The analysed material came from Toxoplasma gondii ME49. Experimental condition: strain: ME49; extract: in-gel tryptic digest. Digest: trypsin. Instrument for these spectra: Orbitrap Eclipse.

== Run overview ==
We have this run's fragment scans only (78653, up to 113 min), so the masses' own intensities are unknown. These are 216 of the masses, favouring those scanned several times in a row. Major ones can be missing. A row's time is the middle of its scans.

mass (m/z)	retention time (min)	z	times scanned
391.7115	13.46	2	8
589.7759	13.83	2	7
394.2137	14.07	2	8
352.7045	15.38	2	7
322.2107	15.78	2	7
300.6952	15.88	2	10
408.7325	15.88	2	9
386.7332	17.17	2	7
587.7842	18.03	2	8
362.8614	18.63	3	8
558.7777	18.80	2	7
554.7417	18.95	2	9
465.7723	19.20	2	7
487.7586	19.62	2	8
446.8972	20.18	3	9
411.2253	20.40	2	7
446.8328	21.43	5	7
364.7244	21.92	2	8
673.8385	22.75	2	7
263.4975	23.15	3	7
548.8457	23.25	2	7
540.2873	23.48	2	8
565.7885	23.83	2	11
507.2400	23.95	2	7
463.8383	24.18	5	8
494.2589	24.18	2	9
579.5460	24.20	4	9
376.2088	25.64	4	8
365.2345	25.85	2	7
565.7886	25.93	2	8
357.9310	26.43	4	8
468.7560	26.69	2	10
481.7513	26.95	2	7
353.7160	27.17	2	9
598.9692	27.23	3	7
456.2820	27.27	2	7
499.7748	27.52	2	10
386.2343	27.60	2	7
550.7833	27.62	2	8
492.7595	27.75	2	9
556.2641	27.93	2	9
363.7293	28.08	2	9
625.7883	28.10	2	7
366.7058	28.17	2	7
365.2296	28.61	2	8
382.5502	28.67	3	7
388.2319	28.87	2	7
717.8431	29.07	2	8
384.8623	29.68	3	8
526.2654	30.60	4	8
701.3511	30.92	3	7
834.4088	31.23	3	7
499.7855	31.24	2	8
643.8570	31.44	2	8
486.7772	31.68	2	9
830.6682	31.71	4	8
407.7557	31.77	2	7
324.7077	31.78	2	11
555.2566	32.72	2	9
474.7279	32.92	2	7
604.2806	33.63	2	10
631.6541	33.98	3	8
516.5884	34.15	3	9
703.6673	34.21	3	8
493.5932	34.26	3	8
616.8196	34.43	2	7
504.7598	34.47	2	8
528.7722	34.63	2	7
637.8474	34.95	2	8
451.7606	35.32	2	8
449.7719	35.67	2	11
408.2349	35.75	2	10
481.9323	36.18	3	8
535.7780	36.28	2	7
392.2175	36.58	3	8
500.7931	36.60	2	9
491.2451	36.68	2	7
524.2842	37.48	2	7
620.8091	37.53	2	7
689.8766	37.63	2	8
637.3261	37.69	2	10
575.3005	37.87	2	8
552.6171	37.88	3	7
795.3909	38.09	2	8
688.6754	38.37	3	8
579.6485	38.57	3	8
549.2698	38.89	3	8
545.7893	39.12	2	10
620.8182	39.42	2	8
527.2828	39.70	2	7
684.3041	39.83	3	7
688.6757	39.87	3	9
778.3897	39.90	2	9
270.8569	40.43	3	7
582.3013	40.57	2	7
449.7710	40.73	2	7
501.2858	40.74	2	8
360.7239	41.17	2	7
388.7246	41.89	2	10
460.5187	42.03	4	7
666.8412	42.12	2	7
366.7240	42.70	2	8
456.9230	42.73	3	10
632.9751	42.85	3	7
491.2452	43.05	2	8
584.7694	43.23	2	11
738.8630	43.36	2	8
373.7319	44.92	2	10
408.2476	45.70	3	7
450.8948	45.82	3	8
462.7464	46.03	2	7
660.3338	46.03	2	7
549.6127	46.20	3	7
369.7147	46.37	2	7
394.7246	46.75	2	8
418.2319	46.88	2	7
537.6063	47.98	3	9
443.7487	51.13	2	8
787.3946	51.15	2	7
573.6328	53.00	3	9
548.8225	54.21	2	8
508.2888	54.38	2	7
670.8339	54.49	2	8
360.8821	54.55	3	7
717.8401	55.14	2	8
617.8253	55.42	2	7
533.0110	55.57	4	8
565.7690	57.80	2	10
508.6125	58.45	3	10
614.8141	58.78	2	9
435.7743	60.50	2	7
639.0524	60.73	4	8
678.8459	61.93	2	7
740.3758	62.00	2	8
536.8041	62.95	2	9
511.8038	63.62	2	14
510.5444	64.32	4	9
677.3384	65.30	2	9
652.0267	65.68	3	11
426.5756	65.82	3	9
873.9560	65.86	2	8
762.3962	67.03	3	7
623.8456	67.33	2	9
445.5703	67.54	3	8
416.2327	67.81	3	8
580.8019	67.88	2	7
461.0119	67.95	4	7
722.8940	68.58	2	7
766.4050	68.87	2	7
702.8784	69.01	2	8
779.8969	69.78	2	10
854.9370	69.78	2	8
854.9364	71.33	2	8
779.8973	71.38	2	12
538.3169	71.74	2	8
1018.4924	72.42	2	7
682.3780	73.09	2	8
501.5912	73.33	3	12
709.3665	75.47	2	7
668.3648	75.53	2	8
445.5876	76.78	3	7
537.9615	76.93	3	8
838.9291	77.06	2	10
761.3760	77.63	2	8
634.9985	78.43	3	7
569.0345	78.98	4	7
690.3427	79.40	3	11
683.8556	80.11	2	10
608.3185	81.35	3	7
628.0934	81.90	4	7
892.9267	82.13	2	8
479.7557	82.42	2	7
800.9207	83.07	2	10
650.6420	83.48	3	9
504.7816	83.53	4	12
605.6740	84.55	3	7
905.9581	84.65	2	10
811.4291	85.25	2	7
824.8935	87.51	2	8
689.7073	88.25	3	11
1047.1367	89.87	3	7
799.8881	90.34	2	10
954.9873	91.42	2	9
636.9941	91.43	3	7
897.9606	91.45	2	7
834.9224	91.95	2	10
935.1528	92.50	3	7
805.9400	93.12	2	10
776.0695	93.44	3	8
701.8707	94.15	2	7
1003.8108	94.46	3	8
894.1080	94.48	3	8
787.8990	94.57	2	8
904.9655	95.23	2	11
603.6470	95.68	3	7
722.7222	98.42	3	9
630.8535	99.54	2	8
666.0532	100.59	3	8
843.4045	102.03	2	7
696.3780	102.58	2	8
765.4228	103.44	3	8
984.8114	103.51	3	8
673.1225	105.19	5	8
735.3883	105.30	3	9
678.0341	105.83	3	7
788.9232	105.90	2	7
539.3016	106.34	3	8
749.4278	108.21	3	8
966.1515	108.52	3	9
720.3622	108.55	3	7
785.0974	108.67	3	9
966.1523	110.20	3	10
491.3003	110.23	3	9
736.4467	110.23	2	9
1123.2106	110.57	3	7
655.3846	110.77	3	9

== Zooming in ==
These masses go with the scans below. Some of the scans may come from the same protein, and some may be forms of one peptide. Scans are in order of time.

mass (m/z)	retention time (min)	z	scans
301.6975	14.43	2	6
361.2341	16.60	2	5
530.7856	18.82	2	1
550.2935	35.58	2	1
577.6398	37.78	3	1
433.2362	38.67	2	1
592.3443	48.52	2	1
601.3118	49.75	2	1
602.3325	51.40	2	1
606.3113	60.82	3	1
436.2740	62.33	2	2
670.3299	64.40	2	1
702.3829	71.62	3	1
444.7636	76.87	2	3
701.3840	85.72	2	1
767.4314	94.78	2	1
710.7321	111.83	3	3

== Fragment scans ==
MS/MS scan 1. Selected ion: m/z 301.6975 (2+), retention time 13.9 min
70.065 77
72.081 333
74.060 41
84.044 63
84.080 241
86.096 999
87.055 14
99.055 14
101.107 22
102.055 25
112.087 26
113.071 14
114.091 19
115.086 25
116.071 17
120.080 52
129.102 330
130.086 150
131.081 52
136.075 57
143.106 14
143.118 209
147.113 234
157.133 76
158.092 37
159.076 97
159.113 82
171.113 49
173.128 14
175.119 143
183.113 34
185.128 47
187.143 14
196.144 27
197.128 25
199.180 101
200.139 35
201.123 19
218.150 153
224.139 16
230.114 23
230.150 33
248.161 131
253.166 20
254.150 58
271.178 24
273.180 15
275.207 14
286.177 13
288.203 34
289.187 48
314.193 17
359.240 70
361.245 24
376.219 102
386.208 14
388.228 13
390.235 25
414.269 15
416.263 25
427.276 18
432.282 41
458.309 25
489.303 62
Call: unknown

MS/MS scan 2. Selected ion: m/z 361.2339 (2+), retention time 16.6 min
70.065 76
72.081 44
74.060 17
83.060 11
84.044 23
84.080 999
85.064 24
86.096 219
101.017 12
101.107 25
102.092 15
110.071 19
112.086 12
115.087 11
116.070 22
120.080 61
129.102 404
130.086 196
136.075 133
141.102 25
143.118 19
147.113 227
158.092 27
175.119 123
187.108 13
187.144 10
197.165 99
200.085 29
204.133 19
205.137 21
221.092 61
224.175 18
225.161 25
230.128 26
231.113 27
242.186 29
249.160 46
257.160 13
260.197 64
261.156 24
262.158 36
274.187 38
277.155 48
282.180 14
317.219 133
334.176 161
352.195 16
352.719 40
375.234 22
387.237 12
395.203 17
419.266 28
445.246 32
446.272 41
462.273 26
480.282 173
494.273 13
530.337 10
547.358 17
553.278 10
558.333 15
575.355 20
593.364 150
Call: no confident match

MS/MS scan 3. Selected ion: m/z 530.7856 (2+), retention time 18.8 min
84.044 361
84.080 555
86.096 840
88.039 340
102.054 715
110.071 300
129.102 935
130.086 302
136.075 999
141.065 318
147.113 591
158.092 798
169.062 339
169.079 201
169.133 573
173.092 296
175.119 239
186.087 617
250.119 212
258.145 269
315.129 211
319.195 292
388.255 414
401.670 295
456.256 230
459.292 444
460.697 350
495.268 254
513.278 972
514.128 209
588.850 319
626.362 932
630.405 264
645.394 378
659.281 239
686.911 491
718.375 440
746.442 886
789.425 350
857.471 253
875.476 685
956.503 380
Call: NAETSVALQK
How sure: 99%
Protein: Histone arginine methyltransferase PRMT5 (PRMT5, S8ESP8)
Matched peaks:
y1-H2O 129.102
y7 746.442
immonium L/I 86.096
a2 158.092
immonium E 102.054
y8 875.476
b2 186.087
y1 147.113
immonium K-NH3 84.080
y4 459.292
y3 388.255
y6 645.394
immonium E-H2O 84.044
b2-NH3 169.062
y1-NH3 130.086
y2-NH3 258.145
y8-H2O 857.471
b3 315.129

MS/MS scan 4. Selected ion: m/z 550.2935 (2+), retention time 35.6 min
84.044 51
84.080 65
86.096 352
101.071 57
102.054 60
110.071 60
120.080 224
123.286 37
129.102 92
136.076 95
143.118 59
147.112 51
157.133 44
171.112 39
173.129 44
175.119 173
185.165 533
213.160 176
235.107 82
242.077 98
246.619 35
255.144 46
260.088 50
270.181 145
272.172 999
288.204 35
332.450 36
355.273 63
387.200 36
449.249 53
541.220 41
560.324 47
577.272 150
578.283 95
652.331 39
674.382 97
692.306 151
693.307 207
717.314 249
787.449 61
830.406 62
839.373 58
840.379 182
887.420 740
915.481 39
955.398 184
Call: LVGLSQDDPR
How sure: 99%
Protein: Structural maintenance of chromosomes protein (TGME49_297800, S8GK01)
Matched peaks:
y2 272.172
y8 887.420
a2 185.165
immonium L/I 86.096
y6 717.314
b2 213.160
y1 175.119
b3 270.181
y7 830.406
internal-GL-CO 143.118
immonium Q 101.071
immonium Q-NH3 84.044
y2-NH3 255.144
internal-GL 171.112
y3 387.200

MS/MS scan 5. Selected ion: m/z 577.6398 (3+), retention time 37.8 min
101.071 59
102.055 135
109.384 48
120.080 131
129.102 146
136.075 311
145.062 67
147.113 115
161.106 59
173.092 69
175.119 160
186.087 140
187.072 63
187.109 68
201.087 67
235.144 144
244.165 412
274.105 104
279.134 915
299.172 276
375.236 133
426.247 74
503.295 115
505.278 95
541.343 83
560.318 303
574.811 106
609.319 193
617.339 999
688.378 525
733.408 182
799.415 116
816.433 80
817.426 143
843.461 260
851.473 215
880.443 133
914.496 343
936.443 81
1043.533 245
Call: KLEGLSTGGAEAGGGASLR
How sure: 99%
Protein: Structural maintenance of chromosomes protein (TGME49_297800, S8GK01)
Matched peaks:
y7 617.339
y8 688.378
b10 914.496
y6 560.318
b9 843.461
b11 1043.533
y1 175.119
y9 817.426
internal-GGA 186.087
immonium E 102.055
y3 375.236
y9-H2O 799.415
y5 503.295
b5 541.343
internal-AE-CO 173.092
internal-AE 201.087
internal-EG 187.072

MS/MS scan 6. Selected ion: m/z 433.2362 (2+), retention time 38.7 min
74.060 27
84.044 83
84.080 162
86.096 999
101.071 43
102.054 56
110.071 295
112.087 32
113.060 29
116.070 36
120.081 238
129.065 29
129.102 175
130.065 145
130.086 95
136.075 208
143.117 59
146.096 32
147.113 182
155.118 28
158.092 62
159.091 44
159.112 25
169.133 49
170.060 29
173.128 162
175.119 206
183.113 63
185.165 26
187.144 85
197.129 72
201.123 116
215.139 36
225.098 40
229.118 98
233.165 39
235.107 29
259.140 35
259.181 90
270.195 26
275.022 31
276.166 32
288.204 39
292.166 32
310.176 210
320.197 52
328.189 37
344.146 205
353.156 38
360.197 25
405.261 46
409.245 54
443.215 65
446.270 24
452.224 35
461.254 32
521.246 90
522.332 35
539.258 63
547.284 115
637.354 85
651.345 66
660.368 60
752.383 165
Call: LDDLVYK
How sure: 99%
Protein: Structural maintenance of chromosomes protein (TGME49_297800, S8GK01)
Matched peaks:
immonium L/I 86.096
y2 310.176
immonium Y 136.075
b3 344.146
y1 147.113
y1-H2O 129.102
y6 752.383
immonium K-NH3 84.080
a2 201.123
b2 229.118
y1-NH3 130.086
y5 637.354
internal-DDLV 443.215
y3 409.245
internal-DLV 328.189
y4 522.332
y2-H2O 292.166

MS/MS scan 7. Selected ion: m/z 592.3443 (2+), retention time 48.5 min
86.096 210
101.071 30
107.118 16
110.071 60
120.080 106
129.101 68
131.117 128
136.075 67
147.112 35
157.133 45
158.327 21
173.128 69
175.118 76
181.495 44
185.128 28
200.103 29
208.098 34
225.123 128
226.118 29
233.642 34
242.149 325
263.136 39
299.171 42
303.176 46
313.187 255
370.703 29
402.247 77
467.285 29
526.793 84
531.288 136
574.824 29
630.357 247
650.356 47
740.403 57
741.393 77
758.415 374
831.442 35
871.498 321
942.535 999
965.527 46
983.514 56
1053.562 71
Call: LQALQVEVQR
How sure: 99%
Protein: Structural maintenance of chromosomes protein (TGME49_297800, S8GK01)
Matched peaks:
y8 942.535
y6 758.415
b2 242.149
y7 871.498
b3 313.187
y5 630.357
immonium L/I 86.096
y4 531.288
b2-NH3 225.123
y9-H2O++ 526.793
y3 402.247
y6-NH3 741.393
y1 175.118
y9-NH3 1053.562
y6-H2O 740.403
y2 303.176
internal-AL-CO 157.133
immonium Q 101.071
internal-QA 200.103
y6-H2O++ 370.703
internal-AL 185.128

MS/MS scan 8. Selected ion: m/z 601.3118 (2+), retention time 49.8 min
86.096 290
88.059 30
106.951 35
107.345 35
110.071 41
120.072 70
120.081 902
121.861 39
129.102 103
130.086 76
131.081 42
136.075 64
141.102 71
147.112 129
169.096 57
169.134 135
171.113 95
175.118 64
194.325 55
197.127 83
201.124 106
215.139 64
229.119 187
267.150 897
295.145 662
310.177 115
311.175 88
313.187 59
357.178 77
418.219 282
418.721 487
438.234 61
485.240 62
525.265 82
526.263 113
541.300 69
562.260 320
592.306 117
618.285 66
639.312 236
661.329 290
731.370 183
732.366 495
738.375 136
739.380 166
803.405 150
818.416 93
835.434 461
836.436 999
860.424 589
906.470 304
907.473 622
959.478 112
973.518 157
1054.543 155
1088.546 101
Call: LDLGAAVSQDGR
How sure: 99%
Protein: Transmembrane protein (TGME49_200360, S8F0Q6)
Matched peaks:
y9 860.424
y7 732.366
y5 562.260
immonium L/I 86.096
y6 661.329
b2 229.119
y10 973.518
y8 803.405
precursor-H2O++ 592.306
a2 201.124
y11 1088.546
internal-DLGA 357.178
b6 541.300
y1 175.118
internal-LGAA 313.187
Likely interfering peptide: FFAPVNSQYK, charge 2, m/z 600.81; its peaks: y1 147.112, b2 295.145, y2 310.177, y3 438.234, y4 525.265, y5 639.312, y7 835.434, y8 906.470

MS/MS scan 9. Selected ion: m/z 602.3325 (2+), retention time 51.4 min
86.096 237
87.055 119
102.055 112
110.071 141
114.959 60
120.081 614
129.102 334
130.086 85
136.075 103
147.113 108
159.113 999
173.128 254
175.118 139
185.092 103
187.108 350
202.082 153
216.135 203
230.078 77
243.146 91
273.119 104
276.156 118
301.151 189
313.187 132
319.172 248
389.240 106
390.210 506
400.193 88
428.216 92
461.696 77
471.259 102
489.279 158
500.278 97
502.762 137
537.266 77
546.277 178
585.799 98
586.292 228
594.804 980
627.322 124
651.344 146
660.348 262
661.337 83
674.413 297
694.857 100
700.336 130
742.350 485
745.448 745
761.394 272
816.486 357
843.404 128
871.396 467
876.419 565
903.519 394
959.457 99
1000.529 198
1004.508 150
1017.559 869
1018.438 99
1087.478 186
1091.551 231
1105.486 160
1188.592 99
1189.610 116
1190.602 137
Call: SVNSAAATLLEK
How sure: 99%
Protein: Structural maintenance of chromosomes protein (TGME49_297800, S8GK01)
Matched peaks:
a2 159.113
y10 1017.559
y7 745.448
y9 903.519
y8 816.486
b2 187.108
y1-H2O 129.102
y6 674.413
immonium L/I 86.096
y10-NH3 1000.529
b3 301.151
immonium N 87.055
y2 276.156
immonium E 102.055
y1 147.113
y3 389.240
internal-NSA 273.119
y10-H2O++ 500.278
y1-NH3 130.086
Likely interfering peptide: GREGLNDEFSLPSKDTGNVASGR, charge 4, m/z 602.30; its peaks: y1 175.118, y3 319.172, y4 390.210, b4 400.193, y5 489.279, b6 627.322, y7 660.348, b7 742.350, y8 761.394, b8 871.396, y9 876.419, y10 1004.508, y11 1091.551, b10 1105.486, y12 1188.592

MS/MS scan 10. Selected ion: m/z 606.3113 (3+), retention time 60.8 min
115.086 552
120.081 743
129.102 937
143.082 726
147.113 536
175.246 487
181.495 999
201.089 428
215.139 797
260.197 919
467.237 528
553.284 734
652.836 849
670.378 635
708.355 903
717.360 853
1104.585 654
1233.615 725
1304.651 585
Call: AAQLEAEEEDLKTELK
How sure: 90%
Protein: Structural maintenance of chromosomes protein (TGME49_297800, S8GK01)
Matched peaks:
y1-H2O 129.102
y2 260.197
y12-H2O++ 708.355
y12++ 717.360
y11++ 652.836
b2 143.082
y10 1233.615
y9 1104.585
y11 1304.651
a2 115.086
y1 147.113
internal-EA 201.089

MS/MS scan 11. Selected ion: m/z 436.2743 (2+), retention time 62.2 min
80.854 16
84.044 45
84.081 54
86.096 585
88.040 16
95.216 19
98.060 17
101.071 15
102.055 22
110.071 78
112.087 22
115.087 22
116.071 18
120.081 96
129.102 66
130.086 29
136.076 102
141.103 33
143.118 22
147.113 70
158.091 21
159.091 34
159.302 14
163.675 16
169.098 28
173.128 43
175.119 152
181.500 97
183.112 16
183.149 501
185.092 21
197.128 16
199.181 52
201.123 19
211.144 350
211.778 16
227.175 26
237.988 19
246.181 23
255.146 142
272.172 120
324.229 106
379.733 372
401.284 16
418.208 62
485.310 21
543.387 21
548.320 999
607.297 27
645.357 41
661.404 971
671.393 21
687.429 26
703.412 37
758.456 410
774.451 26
Call: LPLLYPR
How sure: 99%
Protein: Histone arginine methyltransferase PRMT5 (PRMT5, S8ESP8)
Matched peaks:
y4 548.320
y5 661.404
immonium L/I 86.096
a2 183.149
y6 758.456
y6++ 379.733
b2 211.144
y1 175.119
y2-NH3 255.146
y2 272.172
b3 324.229
immonium Y 136.076
y3-NH3 418.208
internal-LL-CO 199.181
internal-LL 227.175
immonium R-NH3 112.087
y1-NH3 158.091

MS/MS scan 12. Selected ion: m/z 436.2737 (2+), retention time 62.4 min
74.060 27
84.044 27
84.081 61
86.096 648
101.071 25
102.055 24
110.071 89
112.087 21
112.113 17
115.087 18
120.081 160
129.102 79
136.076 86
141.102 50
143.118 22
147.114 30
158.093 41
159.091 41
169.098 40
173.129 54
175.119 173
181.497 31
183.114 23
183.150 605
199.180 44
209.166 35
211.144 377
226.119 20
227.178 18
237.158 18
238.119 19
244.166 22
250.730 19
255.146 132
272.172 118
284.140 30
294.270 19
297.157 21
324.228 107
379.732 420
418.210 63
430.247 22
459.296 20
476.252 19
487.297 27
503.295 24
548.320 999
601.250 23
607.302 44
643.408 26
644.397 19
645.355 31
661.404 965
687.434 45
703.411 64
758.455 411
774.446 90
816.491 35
The same precursor as scan 11 and at about the same time. The peaks in common include that scan's b2, b3, y1, y2, y4, y5, y6 and y6++.
Call: LPLLYPR
How sure: 99%
Protein: Histone arginine methyltransferase PRMT5 (PRMT5, S8ESP8)
Matched peaks:
y4 548.320
y5 661.404
immonium L/I 86.096
a2 183.150
y6++ 379.732
y6 758.455
b2 211.144
y1 175.119
y2-NH3 255.146
y2 272.172
b3 324.228
immonium Y 136.076
y3-NH3 418.210
internal-LL-CO 199.180
y1-NH3 158.093
immonium R-NH3 112.087
internal-LL 227.178

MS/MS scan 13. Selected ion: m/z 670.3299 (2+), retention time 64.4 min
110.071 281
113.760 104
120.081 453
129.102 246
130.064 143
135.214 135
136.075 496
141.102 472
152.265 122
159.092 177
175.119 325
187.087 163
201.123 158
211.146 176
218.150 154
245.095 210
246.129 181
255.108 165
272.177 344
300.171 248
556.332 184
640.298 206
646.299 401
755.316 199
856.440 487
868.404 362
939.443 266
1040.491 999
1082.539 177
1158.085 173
Call: LWTAIDSYGDAK
How sure: 99%
Protein: Histone arginine methyltransferase PRMT5 (PRMT5, S8ESP8)
Matched peaks:
y10 1040.491
immonium Y 136.075
y8 868.404
a2 272.177
y9 939.443
b2 300.171
y1-H2O 129.102
y6 640.298
y7 755.316
immonium W 159.092
y2-NH3 201.123
y2 218.150

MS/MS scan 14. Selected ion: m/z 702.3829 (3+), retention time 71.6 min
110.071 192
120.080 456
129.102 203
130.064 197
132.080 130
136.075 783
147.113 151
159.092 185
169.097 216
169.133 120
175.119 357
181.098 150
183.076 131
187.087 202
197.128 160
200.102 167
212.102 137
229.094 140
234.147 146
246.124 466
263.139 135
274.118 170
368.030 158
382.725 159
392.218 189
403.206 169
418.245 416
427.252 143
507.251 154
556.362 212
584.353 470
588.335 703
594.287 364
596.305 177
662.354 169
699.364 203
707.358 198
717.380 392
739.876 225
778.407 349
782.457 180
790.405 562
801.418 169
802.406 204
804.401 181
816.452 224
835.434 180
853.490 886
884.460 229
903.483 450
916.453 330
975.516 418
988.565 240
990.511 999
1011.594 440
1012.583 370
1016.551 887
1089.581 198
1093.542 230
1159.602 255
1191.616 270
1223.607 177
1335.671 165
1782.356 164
Call: RGGISIPTAYVSSVEPVSASK
How sure: 99%
Protein: Histone arginine methyltransferase PRMT5 (PRMT5, S8ESP8)
Matched peaks:
y10 990.511
b10 1016.551
b9 853.490
immonium Y 136.075
y6 588.335
b6 584.353
y9 903.483
b9-H2O++ 418.245
y7 717.380
a10 988.565
y8 816.452
a6 556.362
y7-H2O 699.364
y1-H2O 129.102
y11 1089.581
y4 392.218
b8 782.457
y13++ 662.354
internal-PV 197.128
b8-H2O++ 382.725
y1 147.113
y2 234.147
b9++ 427.252
internal-YV 263.139
internal-PV-CO 169.133

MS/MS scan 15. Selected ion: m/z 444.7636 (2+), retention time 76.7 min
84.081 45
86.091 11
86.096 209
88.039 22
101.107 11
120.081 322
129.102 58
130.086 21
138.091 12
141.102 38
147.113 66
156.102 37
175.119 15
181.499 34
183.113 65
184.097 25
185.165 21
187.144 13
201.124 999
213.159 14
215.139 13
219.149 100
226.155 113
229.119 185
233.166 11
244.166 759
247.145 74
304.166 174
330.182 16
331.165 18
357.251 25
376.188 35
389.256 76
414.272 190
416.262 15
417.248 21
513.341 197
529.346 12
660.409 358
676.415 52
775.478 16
Call: DLFVGLPK
How sure: 99%
Protein: Transmembrane protein (TGME49_200360, S8F0Q6)
Matched peaks:
a2 201.124
y2 244.166
y6 660.409
immonium F 120.081
immonium L/I 86.096
y5 513.341
y4 414.272
b2 229.119
internal-FVG 304.166
y2-H2O 226.155
internal-FV-CO 219.149
internal-FV 247.145
y1 147.113
y1-H2O 129.102
immonium K-NH3 84.081
b3 376.188
y3 357.251
a1 88.039
internal-LFVG 417.248
y1-NH3 130.086
immonium K 101.107

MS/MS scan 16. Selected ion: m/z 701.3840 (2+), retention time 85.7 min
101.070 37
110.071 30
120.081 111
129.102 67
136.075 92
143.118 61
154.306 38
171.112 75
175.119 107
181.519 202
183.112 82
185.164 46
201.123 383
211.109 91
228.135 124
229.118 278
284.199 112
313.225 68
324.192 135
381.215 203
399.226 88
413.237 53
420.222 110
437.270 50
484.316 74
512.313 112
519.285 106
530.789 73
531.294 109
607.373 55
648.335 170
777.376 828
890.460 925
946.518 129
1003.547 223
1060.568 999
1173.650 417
Call: EVLGLIEEVSGTR
How sure: 99%
Protein: Structural maintenance of chromosomes protein (TGME49_297800, S8GK01)
Matched peaks:
y10 1060.568
y8 890.460
y7 777.376
y11 1173.650
a2 201.123
b2 229.118
y9 1003.547
b4-H2O 381.215
y6 648.335
b3-H2O 324.192
internal-LGL 284.199
b5 512.313
y4 420.222
y1 175.119
y5 519.285
b2-H2O 211.109
b4 399.226
internal-LG 171.112
a5 484.316
y10++ 530.789
internal-LG-CO 143.118

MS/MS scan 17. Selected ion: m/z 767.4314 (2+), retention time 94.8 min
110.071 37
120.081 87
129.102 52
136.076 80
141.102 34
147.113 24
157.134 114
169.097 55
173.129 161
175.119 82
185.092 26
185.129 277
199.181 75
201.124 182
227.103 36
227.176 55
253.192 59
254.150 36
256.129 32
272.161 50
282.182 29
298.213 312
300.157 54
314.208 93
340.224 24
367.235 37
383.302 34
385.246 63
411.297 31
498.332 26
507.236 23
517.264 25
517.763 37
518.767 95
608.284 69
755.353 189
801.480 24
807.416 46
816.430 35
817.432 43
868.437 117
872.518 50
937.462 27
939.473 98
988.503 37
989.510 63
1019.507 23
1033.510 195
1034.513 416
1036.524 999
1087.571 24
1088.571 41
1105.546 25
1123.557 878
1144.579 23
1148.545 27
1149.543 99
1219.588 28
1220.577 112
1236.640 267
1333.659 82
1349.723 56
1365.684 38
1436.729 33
Call: ALLISPAIFTC(cam)ATR
How sure: 90%
Protein: Histone arginine methyltransferase PRMT5 (PRMT5, S8ESP8)
Matched peaks:
y9 1036.524
y10 1123.557
b3 298.213
b2 185.129
y11 1236.640
y6 755.353
y7 868.437
a2 157.134
y8 939.473
y9++ 518.767
immonium F 120.081
y1 175.119
internal-LL-CO 199.181
y5 608.284
y12 1349.723
internal-LL 227.176
internal-PA 169.097
a4 383.302
internal-PA-CO 141.102
internal-SPA 256.129
b4 411.297
internal-PAI 282.182
internal-SP 185.092
b5 498.332
y10-H2O 1105.546
y4 507.236
y9-NH3 1019.507
Likely interfering peptide: TVLADPEGWELFR, charge 2, m/z 766.89; its peaks: b2 201.124, b3 314.208, b4 385.246, y6 807.416, y8 1033.510, y9 1148.545

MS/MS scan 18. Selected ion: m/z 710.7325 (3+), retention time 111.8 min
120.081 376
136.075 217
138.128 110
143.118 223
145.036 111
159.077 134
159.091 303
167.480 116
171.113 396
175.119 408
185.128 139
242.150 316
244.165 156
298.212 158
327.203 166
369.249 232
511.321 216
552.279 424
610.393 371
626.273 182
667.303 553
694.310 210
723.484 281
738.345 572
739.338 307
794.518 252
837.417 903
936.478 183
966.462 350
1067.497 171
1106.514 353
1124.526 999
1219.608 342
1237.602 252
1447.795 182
Call: VAAALALLAVLGTEVADYVDR
How sure: 99%
Protein: Transmembrane protein (TGME49_200360, S8F0Q6)
Matched peaks:
y10 1124.526
y7 837.417
y6 738.345
y5 667.303
y4 552.279
y1 175.119
b2 171.113
b7 610.393
y10-H2O 1106.514
y8 966.462
y11-H2O 1219.608
b3 242.150
b8 723.484
y11 1237.602
b9 794.518
internal-ALAL 369.249
a2 143.118
immonium Y 136.075
y9 1067.497
internal-AAAL 327.203
internal-LAL 298.212
internal-AL 185.128
internal-GT 159.077

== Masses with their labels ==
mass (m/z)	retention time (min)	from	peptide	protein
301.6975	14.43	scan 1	not assigned	-
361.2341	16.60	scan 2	not assigned	-
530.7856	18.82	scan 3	NAETSVALQK	PRMT5
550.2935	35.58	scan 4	LVGLSQDDPR	Structural maintenance of chromosomes protein (S8GK01)
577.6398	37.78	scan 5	KLEGLSTGGAEAGGGASLR	Structural maintenance of chromosomes protein (S8GK01)
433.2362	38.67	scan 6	LDDLVYK	Structural maintenance of chromosomes protein (S8GK01)
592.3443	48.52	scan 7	LQALQVEVQR	Structural maintenance of chromosomes protein (S8GK01)
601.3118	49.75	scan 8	LDLGAAVSQDGR	Transmembrane protein (S8F0Q6)
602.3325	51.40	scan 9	SVNSAAATLLEK	Structural maintenance of chromosomes protein (S8GK01)
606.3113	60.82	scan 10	AAQLEAEEEDLKTELK	Structural maintenance of chromosomes protein (S8GK01)
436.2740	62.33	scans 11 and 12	LPLLYPR	PRMT5
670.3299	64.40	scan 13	LWTAIDSYGDAK	PRMT5
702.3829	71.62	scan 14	RGGISIPTAYVSSVEPVSASK	PRMT5
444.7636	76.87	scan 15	DLFVGLPK	Transmembrane protein (S8F0Q6)
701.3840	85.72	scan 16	EVLGLIEEVSGTR	Structural maintenance of chromosomes protein (S8GK01)
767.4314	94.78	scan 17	ALLISPAIFTC(cam)ATR	PRMT5
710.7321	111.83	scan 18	VAAALALLAVLGTEVADYVDR	Transmembrane protein (S8F0Q6)

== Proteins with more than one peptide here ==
- Scans 3, 11, 12, 13, 14 and 17: 5 peptides of Histone arginine methyltransferase PRMT5 (PRMT5, S8ESP8). These scans cover residues 286-292, 350-363, 753-785 and 852-861 of its 979 residues.
- Scans 4, 5, 6, 7, 9, 10 and 16: 7 peptides of Structural maintenance of chromosomes protein (TGME49_297800, S8GK01). These scans cover residues 62-68, 163-175, 381-399, 409-424, 603-612, 982-991 and 995-1006 of its 1225 residues.
- Scans 8, 15 and 18: 3 peptides of Transmembrane protein (TGME49_200360, S8F0Q6). These scans cover residues 14-33 and 103-123 of its 186 residues.